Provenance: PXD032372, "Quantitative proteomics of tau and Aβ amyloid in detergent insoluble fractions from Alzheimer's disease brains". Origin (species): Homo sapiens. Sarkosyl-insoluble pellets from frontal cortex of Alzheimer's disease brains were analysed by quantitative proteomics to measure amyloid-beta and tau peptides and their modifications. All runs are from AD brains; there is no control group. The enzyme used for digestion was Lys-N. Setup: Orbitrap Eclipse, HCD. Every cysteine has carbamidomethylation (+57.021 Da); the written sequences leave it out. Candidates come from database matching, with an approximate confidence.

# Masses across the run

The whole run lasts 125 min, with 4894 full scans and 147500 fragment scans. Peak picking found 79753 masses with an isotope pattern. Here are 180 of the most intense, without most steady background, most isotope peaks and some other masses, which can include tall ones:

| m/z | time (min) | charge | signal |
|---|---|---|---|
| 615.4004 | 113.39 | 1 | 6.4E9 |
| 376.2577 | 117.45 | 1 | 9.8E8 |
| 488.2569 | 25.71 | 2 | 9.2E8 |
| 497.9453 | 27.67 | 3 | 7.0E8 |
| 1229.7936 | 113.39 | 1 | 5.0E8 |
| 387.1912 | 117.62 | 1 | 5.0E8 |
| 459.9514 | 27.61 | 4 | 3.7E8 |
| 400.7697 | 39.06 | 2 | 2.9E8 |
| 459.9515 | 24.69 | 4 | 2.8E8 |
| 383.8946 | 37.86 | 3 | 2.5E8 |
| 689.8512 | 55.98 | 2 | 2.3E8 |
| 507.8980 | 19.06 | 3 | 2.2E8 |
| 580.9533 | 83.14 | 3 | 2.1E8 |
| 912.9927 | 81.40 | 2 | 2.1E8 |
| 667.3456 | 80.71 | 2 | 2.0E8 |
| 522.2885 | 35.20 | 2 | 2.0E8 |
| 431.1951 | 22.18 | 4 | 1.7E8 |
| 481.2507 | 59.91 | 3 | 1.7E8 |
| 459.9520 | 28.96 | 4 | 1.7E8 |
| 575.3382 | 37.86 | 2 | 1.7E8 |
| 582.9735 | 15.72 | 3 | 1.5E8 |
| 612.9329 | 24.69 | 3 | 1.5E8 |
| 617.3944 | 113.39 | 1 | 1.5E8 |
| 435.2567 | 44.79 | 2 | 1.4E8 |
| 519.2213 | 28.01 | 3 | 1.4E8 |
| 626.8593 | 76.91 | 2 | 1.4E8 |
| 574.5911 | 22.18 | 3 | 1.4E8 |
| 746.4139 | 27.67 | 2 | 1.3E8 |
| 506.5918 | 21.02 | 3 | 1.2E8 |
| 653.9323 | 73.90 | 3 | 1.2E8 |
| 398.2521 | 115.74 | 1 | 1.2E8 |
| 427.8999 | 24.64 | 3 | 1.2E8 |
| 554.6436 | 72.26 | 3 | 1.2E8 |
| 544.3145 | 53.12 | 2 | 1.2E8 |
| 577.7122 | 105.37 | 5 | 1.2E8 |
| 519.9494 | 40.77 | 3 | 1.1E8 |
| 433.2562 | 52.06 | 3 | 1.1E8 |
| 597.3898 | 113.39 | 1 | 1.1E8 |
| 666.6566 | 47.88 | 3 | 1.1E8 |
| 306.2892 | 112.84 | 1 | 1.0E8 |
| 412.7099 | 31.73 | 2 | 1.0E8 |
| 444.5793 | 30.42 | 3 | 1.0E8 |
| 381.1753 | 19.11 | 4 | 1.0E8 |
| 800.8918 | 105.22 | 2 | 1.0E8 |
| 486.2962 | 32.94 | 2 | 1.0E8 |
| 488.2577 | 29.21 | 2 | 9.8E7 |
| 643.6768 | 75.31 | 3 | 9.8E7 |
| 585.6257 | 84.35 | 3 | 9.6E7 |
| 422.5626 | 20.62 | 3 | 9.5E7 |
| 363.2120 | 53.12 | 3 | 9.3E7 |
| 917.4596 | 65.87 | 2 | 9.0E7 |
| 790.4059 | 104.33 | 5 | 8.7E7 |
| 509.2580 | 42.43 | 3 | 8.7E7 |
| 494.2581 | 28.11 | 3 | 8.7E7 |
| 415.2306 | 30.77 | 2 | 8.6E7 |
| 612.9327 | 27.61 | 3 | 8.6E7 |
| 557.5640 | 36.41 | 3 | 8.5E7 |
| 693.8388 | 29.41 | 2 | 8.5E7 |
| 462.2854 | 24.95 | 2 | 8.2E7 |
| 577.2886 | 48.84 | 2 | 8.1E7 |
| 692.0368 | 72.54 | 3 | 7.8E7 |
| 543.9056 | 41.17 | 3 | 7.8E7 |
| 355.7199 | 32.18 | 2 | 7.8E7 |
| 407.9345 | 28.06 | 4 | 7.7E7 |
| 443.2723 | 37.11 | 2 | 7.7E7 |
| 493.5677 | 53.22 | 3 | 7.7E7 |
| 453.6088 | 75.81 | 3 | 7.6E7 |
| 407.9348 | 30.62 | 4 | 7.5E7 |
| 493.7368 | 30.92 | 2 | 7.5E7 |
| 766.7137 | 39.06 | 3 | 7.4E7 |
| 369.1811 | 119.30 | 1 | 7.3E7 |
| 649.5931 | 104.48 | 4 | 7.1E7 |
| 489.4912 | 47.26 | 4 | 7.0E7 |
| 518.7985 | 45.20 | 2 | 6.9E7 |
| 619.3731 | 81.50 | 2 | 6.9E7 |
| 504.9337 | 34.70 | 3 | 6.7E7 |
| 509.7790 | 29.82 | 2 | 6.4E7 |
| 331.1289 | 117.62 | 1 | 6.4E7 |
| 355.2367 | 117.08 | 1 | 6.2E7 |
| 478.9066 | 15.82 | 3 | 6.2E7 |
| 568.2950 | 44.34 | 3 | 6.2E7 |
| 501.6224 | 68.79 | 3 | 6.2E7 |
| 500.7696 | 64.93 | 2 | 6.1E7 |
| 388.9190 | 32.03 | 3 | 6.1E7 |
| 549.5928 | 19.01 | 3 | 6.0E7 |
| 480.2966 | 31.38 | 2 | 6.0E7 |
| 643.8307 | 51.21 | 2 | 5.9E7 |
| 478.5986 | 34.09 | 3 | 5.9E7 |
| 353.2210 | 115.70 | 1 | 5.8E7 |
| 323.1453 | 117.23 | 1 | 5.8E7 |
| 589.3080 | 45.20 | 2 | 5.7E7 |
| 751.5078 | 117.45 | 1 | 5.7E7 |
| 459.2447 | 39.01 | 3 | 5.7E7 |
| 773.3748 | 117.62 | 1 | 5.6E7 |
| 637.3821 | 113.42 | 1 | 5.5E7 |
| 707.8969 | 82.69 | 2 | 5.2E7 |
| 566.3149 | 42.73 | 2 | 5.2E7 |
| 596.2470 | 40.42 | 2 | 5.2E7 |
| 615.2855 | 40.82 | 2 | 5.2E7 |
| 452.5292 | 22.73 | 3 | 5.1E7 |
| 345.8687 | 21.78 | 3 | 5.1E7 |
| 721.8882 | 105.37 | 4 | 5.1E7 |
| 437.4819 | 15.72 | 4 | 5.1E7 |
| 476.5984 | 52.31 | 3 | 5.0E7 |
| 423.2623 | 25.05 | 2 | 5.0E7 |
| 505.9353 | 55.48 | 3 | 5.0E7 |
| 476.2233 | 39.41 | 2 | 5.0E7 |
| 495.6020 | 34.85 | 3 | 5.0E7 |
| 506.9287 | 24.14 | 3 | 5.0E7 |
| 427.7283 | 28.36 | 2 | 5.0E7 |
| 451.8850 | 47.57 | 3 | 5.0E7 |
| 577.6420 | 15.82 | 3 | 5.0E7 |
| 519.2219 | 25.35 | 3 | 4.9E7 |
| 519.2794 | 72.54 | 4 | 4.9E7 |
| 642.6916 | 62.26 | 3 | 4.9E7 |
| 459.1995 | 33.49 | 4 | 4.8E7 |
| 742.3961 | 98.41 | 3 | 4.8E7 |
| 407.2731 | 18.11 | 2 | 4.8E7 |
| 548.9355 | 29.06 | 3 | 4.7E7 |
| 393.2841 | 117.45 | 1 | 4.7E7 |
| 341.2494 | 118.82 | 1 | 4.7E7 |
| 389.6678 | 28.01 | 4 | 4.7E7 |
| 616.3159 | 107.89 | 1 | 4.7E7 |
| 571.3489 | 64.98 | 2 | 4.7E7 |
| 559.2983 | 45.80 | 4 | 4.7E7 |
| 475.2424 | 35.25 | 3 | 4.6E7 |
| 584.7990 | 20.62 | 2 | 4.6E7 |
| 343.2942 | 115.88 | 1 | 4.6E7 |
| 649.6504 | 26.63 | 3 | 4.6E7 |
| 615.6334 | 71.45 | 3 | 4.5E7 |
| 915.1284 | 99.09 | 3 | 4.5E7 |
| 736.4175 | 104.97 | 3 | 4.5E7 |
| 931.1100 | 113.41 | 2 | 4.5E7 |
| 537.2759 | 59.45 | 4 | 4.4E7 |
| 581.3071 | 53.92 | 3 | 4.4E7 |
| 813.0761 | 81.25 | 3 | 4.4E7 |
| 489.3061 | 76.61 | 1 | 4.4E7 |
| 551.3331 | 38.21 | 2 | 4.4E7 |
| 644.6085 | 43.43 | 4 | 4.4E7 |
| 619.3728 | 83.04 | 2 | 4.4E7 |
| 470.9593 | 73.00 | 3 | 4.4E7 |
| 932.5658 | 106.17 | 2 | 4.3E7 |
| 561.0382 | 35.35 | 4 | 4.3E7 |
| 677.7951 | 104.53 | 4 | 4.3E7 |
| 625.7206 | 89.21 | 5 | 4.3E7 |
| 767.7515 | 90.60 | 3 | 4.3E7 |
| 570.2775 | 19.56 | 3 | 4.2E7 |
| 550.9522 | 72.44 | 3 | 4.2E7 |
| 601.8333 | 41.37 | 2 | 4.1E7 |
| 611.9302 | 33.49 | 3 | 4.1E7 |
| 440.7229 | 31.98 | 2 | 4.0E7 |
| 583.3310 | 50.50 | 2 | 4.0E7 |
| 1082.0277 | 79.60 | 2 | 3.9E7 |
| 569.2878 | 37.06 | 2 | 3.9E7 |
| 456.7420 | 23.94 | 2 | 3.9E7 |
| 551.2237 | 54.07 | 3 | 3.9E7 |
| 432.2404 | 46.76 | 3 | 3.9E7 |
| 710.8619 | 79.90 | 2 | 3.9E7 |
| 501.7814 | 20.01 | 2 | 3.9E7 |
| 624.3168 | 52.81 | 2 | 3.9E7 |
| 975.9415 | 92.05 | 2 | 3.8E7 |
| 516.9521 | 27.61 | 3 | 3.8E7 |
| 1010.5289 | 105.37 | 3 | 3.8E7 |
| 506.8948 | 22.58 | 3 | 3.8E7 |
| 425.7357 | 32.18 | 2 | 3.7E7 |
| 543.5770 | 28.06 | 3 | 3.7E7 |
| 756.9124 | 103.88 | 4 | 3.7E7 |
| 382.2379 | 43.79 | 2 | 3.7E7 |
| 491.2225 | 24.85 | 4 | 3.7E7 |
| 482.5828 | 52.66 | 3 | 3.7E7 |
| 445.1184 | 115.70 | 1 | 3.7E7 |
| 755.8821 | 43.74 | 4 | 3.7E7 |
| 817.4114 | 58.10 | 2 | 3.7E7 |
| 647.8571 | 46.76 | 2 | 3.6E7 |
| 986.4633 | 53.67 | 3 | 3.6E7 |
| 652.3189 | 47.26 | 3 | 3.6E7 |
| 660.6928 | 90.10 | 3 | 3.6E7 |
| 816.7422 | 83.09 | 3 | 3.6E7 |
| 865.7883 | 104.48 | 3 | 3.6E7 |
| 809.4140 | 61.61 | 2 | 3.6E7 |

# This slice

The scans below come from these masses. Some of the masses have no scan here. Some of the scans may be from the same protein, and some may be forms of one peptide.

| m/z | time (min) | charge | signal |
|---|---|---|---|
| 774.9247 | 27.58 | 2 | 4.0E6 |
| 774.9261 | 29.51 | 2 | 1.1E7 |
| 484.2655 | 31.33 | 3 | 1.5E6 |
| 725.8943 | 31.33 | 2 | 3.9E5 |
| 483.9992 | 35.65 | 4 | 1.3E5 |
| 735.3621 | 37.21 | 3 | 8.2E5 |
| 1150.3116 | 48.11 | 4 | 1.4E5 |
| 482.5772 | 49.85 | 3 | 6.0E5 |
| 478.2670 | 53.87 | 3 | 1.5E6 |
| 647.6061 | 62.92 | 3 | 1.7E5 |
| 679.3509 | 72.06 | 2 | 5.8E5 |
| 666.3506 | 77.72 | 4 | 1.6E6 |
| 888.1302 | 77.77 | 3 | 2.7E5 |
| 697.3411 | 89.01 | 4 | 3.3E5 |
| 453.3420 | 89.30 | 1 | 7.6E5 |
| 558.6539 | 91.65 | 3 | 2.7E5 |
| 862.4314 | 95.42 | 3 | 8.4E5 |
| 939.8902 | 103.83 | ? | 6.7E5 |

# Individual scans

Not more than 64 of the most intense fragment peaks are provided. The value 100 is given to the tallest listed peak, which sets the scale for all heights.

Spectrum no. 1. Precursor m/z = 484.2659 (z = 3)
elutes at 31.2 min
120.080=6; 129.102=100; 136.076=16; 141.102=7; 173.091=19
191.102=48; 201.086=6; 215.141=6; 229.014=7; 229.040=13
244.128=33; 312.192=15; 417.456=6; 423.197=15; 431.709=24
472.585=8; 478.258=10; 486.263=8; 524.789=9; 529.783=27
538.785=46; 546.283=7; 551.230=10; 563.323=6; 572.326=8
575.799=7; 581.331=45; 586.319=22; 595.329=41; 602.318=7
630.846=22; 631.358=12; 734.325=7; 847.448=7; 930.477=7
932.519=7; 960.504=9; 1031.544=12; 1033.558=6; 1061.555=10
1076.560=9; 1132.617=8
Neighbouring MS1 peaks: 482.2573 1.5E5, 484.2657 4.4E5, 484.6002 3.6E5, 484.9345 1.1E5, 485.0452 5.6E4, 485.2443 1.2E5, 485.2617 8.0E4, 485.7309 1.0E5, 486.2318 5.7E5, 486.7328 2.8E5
Fragment ions: 191.102 (y2 +TA), 1033.558 (y11), 1076.560 (b11), 538.785 (b11²⁺), 595.329 (b12²⁺ +L), 630.846 (b13²⁺ +A), 173.091 (y2-H2O), 244.128 (y3-H2O), 602.318 (y13-H2O²⁺), 486.263 (b10-H2O²⁺), 529.783 (b11-H2O²⁺), 586.319 (b12-H2O²⁺), 478.258 (parent-H2O³⁺)
Suggested sequence: KTTSASRAVSSLATA, highly likely

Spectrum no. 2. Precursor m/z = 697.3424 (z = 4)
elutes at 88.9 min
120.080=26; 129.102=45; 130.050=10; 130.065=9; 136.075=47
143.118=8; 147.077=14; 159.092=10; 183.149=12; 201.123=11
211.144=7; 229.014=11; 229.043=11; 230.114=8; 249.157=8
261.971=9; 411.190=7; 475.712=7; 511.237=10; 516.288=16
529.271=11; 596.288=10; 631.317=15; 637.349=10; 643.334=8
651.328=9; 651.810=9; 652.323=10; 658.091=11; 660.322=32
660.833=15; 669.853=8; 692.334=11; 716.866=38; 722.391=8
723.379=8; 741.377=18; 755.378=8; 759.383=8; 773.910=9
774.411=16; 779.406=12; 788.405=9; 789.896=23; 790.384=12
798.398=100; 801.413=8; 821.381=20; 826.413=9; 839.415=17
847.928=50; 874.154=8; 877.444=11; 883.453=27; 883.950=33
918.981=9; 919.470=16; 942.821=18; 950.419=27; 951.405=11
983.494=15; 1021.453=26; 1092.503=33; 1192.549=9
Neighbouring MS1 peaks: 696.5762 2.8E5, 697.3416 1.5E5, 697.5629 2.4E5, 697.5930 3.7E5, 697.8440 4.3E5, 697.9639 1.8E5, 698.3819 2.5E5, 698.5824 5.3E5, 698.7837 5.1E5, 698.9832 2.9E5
Fragment ions: 516.288 (y4), 631.317 (y5 +D), 660.322 (y10²⁺), 716.866 (y11²⁺ +I), 847.928 (y13²⁺ +VY), 883.453 (y14²⁺ +A), 918.981 (y15²⁺ +A), 983.494 (y16²⁺ +E), 529.271 (b5), 692.334 (b6 +Y), 821.381 (b7 +E), 411.190 (b7²⁺), 950.419 (b8 +E), 475.712 (b8²⁺), 1021.453 (b9 +A), 511.237 (b9²⁺), 1092.503 (b10 +A), 596.288 (b11²⁺ +V), 798.398 (b14²⁺ +YIQ), 651.328 (y10-H2O²⁺), 651.810 (y10-NH3²⁺), 789.896 (y12-NH3²⁺), 839.415 (y13-NH3²⁺), 120.080 (immonium F), 136.075 (immonium Y), 883.950 (y14²⁺ isotope)
Suggested sequence: KGQNTYEEAAVYIQRQFEDLNRN, almost certain

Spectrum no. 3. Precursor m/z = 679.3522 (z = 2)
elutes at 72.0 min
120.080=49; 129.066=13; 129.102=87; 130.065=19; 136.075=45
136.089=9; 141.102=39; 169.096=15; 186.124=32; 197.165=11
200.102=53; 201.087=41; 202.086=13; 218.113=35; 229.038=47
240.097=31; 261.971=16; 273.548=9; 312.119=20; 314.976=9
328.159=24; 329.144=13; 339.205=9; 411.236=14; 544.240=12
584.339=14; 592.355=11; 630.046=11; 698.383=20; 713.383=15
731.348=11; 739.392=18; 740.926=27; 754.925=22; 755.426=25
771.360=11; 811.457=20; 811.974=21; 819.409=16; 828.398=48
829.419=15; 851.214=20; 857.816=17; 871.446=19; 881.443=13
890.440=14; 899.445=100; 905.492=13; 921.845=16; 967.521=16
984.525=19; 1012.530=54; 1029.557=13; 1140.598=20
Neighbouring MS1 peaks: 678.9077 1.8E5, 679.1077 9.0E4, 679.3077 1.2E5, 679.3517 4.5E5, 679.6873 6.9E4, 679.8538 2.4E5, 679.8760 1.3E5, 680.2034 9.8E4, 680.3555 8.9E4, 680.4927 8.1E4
Fragment ions: 218.113 (y2 +QA), 584.339 (b5), 713.383 (b6 +E), 899.445 (b8 +DA), 1012.530 (b9 +L), 1140.598 (b10 +Q), 200.102 (y2-H2O), 201.087 (y2-NH3), 328.159 (y3-H2O), 329.144 (y3-NH3), 339.205 (b3-NH3), 881.443 (b8-H2O), 871.446 (a8)
Suggested sequence: KLNDLEDALQQA, almost certain

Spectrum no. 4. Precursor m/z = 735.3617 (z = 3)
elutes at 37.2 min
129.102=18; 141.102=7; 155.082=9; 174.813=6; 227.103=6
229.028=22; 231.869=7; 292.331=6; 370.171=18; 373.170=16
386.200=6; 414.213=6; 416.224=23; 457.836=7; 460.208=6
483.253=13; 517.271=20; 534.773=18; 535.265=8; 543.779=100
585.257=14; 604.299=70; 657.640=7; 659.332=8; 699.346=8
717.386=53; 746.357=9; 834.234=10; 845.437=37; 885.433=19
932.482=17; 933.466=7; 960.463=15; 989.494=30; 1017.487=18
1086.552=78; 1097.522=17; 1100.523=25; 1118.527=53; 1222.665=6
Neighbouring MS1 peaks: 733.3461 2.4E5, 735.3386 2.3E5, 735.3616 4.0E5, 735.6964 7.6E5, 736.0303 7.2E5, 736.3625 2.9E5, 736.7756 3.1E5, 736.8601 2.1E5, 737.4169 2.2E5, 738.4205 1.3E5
Fragment ions: 416.224 (y4), 517.271 (y5 +T), 604.299 (y6 +S), 717.386 (y7 +L), 932.482 (y9 +SQ), 989.494 (y10 +G), 1086.552 (y11 +P), 543.779 (y11²⁺), 659.332 (b7), 746.357 (b8 +S), 845.437 (b9 +V), 960.463 (b10 +N(+0.98)), 1017.487 (b11 +G), 1118.527 (b12 +T), 534.773 (y11-H2O²⁺), 535.265 (y11-NH3²⁺), 414.213 (b9-H2O²⁺), 1100.523 (b12-H2O), 155.082 (internal PG), 370.171 (internal PGSQ), 373.170 (internal VN(+0.98)GT), 386.200 (internal GSQL), 483.253 (internal PGSQL)
Suggested sequence: KSPASTSSVN(+0.98)GTPGSQLSTPRSG, highly likely

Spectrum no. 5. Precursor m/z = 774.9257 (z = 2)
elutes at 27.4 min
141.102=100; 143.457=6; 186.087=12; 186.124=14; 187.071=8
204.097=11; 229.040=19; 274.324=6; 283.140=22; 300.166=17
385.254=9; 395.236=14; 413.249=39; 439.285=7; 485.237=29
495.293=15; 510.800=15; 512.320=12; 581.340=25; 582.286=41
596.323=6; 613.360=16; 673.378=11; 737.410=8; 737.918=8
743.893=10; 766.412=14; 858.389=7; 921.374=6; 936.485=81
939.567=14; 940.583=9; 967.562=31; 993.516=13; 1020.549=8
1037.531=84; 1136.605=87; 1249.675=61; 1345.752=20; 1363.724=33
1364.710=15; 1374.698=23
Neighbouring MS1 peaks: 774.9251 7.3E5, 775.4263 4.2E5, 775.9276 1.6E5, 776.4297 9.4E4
Fragment ions: 1037.531 (y9), 1136.605 (y10 +V), 1249.675 (y11 +I), 1363.724 (y12 +N), 186.124 (b2 +KG), 300.166 (b3 +N), 413.249 (b4 +I), 512.320 (b5 +V), 1345.752 (b12), 673.378 (b12²⁺), 737.410 (b13²⁺ +K), 283.140 (b3-NH3), 395.236 (b4-H2O), 495.293 (b5-NH3), 385.254 (a4), 766.412 (parent-NH3²⁺)
Suggested sequence: KGNIVCLGKEVFKG, less likely; else KGNVICLGKEVFKG, less likely
These differ by one swap of neighbours.

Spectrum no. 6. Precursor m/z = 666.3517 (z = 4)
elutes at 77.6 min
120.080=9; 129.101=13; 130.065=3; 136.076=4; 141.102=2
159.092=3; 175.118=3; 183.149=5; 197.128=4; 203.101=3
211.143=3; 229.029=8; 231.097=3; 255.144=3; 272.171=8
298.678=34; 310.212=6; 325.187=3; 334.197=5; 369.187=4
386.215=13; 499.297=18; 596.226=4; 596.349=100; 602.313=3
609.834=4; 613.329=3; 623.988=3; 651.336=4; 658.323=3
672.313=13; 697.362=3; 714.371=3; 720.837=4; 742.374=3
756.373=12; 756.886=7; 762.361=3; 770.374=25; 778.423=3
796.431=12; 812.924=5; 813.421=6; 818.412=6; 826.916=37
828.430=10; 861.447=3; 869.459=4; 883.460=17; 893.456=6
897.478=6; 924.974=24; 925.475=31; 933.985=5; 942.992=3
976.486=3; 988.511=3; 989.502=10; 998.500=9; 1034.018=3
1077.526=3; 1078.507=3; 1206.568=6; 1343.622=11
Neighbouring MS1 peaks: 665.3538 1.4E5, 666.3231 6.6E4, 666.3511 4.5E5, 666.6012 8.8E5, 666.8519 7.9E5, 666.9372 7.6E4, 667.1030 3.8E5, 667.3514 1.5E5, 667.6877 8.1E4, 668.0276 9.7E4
Fragment ions: 175.118 (y1 +R), 272.171 (y2 +P), 386.215 (y3 +N), 499.297 (y4 +L), 596.349 (y5 +P), 298.678 (y5²⁺), 334.197 (y6²⁺ +A), 796.431 (y7 +E), 897.478 (y8 +T), 613.329 (b5), 714.371 (b6 +T), 861.447 (b7 +F), 1077.526 (b9 +SE), 1206.568 (b10 +E), 1343.622 (b11 +H), 672.313 (b11²⁺), 720.837 (b12²⁺ +P), 770.374 (b13²⁺ +V), 826.916 (b14²⁺ +L), 883.460 (b15²⁺ +L), 933.985 (b16²⁺ +T), 998.500 (b17²⁺ +E), 1034.018 (b18²⁺ +A), 255.144 (y2-NH3), 369.187 (y3-NH3), 778.423 (y7-H2O), 697.362 (b6-NH3), 818.412 (b14-NH3²⁺), 924.974 (b16-H2O²⁺), 925.475 (b16-NH3²⁺), 989.502 (b17-H2O²⁺), 183.149 (internal PL-CO), 197.128 (internal PV), 203.101 (internal TE-CO), 211.143 (internal PL), 231.097 (internal TE), 310.212 (internal PVL), 325.187 (internal PLN), 120.080 (immonium F)
Suggested sequence: KDQLQTFSEEHPVLLTEAPLNPR, almost certain

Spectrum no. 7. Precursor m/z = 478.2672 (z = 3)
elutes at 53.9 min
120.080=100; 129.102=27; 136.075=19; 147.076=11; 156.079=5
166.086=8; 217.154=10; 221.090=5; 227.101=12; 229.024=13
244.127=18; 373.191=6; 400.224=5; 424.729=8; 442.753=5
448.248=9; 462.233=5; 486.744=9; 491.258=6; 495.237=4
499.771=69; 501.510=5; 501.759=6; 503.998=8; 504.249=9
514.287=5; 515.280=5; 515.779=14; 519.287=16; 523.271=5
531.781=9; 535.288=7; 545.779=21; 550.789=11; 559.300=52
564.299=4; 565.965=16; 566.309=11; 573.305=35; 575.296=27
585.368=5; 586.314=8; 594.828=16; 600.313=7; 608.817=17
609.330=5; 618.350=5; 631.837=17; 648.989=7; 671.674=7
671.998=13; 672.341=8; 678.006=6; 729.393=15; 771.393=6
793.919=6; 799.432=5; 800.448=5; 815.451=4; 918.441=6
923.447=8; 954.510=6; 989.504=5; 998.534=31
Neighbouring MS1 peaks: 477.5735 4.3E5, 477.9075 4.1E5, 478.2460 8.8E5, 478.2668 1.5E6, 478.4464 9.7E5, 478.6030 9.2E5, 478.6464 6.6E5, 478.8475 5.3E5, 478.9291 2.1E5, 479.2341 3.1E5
Fragment ions: 217.154 (y2 +VV), 442.753 (b9²⁺), 998.534 (b10 +N), 499.771 (b10²⁺), 573.305 (b11²⁺ +F), 608.817 (b12²⁺ +A), 491.258 (b10-NH3²⁺), 564.299 (b11-H2O²⁺), 600.313 (b12-NH3²⁺), 120.080 (immonium F)
Suggested sequence: KVGRTIGDGNFAVV, highly likely

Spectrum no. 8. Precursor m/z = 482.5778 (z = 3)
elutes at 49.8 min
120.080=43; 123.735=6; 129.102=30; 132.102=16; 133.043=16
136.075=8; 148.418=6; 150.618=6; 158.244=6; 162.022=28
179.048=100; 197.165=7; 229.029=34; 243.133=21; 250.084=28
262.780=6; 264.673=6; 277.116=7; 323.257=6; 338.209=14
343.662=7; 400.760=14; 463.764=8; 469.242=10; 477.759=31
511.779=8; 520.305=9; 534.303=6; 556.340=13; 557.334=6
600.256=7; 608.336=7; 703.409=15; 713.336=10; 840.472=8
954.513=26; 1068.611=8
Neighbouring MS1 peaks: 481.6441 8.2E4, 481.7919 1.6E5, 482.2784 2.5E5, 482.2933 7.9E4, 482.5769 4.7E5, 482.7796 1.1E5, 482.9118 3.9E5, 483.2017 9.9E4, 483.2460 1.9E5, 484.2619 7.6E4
Fragment ions: 179.048 (y1 +C), 250.084 (y2 +A), 840.472 (b8), 954.513 (b9 +N), 477.759 (b9²⁺), 534.303 (b10²⁺ +L), 469.242 (b9-NH3²⁺), 243.133 (internal LE), 120.080 (immonium F), 133.043 (immonium C(cam))
Suggested sequence: KIIHSGGFNLEAC, highly likely

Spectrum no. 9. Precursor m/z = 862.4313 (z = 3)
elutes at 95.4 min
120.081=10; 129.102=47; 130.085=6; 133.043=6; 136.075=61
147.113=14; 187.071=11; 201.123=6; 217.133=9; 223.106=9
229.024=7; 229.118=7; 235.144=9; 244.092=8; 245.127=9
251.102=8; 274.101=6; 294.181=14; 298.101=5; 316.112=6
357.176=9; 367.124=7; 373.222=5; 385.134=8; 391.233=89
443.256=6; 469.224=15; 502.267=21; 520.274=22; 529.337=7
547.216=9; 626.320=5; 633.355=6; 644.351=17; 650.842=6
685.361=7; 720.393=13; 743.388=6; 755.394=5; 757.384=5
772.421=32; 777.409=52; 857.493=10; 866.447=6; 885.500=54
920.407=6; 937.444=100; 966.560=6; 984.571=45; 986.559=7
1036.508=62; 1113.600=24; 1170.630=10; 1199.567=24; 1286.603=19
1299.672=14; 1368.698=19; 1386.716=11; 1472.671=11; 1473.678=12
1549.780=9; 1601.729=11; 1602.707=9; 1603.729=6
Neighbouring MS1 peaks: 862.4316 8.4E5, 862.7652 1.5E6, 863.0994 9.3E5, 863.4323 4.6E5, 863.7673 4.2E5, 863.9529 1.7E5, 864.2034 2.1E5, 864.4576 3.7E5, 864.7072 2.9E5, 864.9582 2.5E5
Fragment ions: 147.113 (y1 +K), 294.181 (y2 +F), 391.233 (y3 +P), 520.274 (y4 +E), 633.355 (y5 +I), 720.393 (y6 +S), 777.409 (y7 +G), 937.444 (y8 +C), 469.224 (y8²⁺), 1036.508 (y9 +V), 1199.567 (y10 +Y), 1286.603 (y11 +S), 1472.671 (y13 +GE), 1601.729 (y14 +E), 529.337 (b5), 644.351 (b6 +D), 772.421 (b7 +Q), 885.500 (b8 +L), 443.256 (b8²⁺), 984.571 (b9 +V), 1113.600 (b10 +E), 1170.630 (b11 +G), 1299.672 (b12 +E), 1386.716 (b13 +S), 1549.780 (b14 +Y), 129.102 (y1-H2O), 130.085 (y1-NH3), 373.222 (y3-H2O), 502.267 (y4-H2O), 920.407 (y8-NH3), 755.394 (b7-NH3), 966.560 (b9-H2O), 1368.698 (b13-H2O), 187.071 (internal EG), 201.123 (internal IS), 217.133 (internal PF-CO), 223.106 (internal SY-CO), 229.118 (internal LD), 244.092 (internal DQ), 245.127 (internal PF), 251.102 (internal SY), 274.101 (internal GES), 298.101 (internal EGE-H2O), 316.112 (internal EGE), 357.176 (internal LDQ), 120.081 (immonium F), 133.043 (immonium C(cam)), 136.075 (immonium Y), 1473.678 (y13 isotope)
Suggested sequence: KISSLDQLVEGESYVCGSIEPFK, almost certain

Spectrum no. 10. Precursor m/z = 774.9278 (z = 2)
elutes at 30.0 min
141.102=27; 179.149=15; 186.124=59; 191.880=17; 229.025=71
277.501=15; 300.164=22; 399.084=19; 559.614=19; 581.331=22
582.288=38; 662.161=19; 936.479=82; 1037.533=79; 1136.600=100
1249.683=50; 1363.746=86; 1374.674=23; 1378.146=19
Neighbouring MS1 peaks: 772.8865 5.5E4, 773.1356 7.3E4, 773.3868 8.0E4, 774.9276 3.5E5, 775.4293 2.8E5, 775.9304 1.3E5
Fragment ions: 1037.533 (y9), 1249.683 (y11 +VI), 1363.746 (y12 +N), 186.124 (b2 +KG), 300.164 (b3 +N)
Suggested sequence: KGNVICLGKEVFKG, less likely; else GKNIYRKQSGSPTL, less likely
More than one sequence is compatible with the scan.

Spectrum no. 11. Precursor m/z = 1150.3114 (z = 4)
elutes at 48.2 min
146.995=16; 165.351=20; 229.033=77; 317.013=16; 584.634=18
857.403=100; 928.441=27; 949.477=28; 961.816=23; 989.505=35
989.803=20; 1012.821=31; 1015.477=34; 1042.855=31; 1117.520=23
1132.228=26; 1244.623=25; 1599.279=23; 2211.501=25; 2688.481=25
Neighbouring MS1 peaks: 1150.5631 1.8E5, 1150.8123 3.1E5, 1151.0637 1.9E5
Fragment ions: -
Suggested sequence: no peptide assigned

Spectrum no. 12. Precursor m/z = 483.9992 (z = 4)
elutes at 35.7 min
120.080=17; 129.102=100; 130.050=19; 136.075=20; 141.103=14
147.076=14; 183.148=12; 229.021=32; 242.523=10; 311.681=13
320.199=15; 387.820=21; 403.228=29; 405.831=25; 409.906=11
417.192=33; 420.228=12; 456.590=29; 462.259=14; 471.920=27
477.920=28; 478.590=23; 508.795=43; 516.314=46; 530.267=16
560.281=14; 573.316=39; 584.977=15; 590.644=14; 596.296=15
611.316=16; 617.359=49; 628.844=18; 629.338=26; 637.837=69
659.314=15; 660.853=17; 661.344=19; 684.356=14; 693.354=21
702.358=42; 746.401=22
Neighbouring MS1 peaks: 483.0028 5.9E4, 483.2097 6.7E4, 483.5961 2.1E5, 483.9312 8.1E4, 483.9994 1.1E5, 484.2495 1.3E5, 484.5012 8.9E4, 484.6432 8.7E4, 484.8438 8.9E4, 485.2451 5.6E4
Fragment ions: 508.795 (y8²⁺), 573.316 (y9²⁺ +E), 637.837 (y10²⁺ +E), 702.358 (y11²⁺ +E), 417.192 (b3 +KQC), 659.314 (b5 +LE), 130.050 (y1-H2O), 693.354 (y11-H2O²⁺), 120.080 (b2-H2O²⁺)
Suggested sequence: KQCLEEELKSRRDLE, highly likely

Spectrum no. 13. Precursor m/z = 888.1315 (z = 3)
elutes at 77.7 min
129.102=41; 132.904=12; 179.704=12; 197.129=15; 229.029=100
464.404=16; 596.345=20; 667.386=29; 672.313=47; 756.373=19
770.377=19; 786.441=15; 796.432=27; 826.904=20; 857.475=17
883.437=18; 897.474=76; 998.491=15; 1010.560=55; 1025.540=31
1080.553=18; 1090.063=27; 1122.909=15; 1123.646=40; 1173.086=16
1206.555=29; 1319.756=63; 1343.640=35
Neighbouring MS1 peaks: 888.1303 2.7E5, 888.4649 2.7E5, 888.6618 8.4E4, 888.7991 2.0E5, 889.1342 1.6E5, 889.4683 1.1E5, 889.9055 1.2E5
Same neutral mass as scan 6, in a different charge state and at about the same time. Shared peaks include that scan's b11, b11²⁺, b13²⁺, b14²⁺, b17²⁺, y5, y7 and y8.
Fragment ions: 596.345 (y5), 667.386 (y6 +A), 796.432 (y7 +E), 897.474 (y8 +T), 1010.560 (y9 +L), 1123.646 (y10 +L), 1319.756 (y12 +PV), 1025.540 (y18²⁺), 1206.555 (b10), 1343.640 (b11 +H), 672.313 (b11²⁺), 770.377 (b13²⁺ +PV), 826.904 (b14²⁺ +L), 998.491 (b17²⁺ +LTE), 1080.553 (y19-H2O²⁺), 197.129 (internal PV)
Suggested sequence: KDQLQTFSEEHPVLLTEAPLNPR, highly likely

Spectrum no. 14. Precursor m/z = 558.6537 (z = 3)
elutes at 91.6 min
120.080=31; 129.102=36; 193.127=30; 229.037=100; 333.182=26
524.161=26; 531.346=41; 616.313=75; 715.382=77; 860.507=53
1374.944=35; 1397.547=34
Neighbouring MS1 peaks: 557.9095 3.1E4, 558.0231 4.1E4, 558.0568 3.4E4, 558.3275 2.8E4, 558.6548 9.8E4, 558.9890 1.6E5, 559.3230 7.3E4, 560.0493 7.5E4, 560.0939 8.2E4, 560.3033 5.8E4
Fragment ions: 531.346 (y5), 860.507 (y8 +SEL), 616.313 (b5), 715.382 (b6 +V), 129.102 (y1-H2O)
Suggested sequence: KCVDLVVSELATVIK, highly likely

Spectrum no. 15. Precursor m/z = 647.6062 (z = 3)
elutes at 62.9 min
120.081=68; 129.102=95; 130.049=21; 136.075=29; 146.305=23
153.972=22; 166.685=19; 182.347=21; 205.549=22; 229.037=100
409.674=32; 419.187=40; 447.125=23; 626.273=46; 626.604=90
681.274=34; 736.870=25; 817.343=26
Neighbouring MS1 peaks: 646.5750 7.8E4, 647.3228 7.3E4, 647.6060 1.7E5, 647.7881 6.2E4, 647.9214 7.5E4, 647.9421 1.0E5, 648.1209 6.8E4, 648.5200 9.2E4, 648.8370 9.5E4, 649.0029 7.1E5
Fragment ions: 419.187 (y3 +ERD), 681.274 (y5 +FD), 409.674 (y6²⁺ +H), 130.049 (b1 +(+42.01)-S), 817.343 (b13-H2O²⁺), 626.273 (parent-CH4SO³⁺), 120.081 (immonium F), 626.604 (parent-CH4SO³⁺ isotope)
Suggested sequence: (+42.01)-SFGRDM(+15.99)ELEHFDERD, highly likely

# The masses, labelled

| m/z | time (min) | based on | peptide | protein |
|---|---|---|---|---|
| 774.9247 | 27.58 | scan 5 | KGNIVCLGKEVFKG (only a guess) | - |
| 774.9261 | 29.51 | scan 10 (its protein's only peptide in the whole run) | KGNVICLGKEVFKG (only a guess) | NLRP2, if the peptide is right (rests on one peptide) |
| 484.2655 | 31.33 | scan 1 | KTTSASRAVSSLATA | DCLK1 |
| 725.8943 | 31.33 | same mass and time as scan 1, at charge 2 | KTTSASRAVSSLATA | DCLK1 |
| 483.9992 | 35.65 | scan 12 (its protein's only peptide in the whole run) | KQCLEEELKSRRDLE | ARHGEF6 (rests on one peptide) |
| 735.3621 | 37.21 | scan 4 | KSPASTSSVN(+0.98)GTPGSQLSTPRSG | DCLK1 |
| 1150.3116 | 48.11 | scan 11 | unlabelled | - |
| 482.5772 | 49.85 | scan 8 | KIIHSGGFNLEAC | GNAZ |
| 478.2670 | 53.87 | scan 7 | KVGRTIGDGNFAVV | DCLK1 |
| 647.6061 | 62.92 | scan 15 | (+42.01)-SFGRDM(+15.99)ELEHFDERD | DCLK1 |
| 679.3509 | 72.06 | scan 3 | KLNDLEDALQQA | KRT1 (or a close relative), a contaminant |
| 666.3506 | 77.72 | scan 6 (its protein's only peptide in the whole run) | KDQLQTFSEEHPVLLTEAPLNPR | ACTR1A (rests on one peptide) |
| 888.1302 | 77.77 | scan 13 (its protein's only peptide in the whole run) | KDQLQTFSEEHPVLLTEAPLNPR | ACTR1A (rests on one peptide) |
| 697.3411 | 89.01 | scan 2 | KGQNTYEEAAVYIQRQFEDLNRN | GNAZ |
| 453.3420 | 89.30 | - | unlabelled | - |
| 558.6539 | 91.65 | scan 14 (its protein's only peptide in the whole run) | KCVDLVVSELATVIK | DNM2 (rests on one peptide) |
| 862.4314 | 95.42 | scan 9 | KISSLDQLVEGESYVCGSIEPFK | DCLK1 |
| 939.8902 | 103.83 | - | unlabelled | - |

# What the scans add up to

- Scans 1, 4, 7, 9 and 15: 5 peptides of Serine/threonine-protein kinase DCLK1 (DCLK1, O15075). These scans cover residues 2-16, 116-138, 155-169, 306-328 and 391-404 of its 740 residues.
- Scans 2 and 8: 2 peptides of Guanine nucleotide-binding protein G(z) subunit alpha (GNAZ, P19086). These scans cover residues 54-66 and 292-314 of its 355 residues.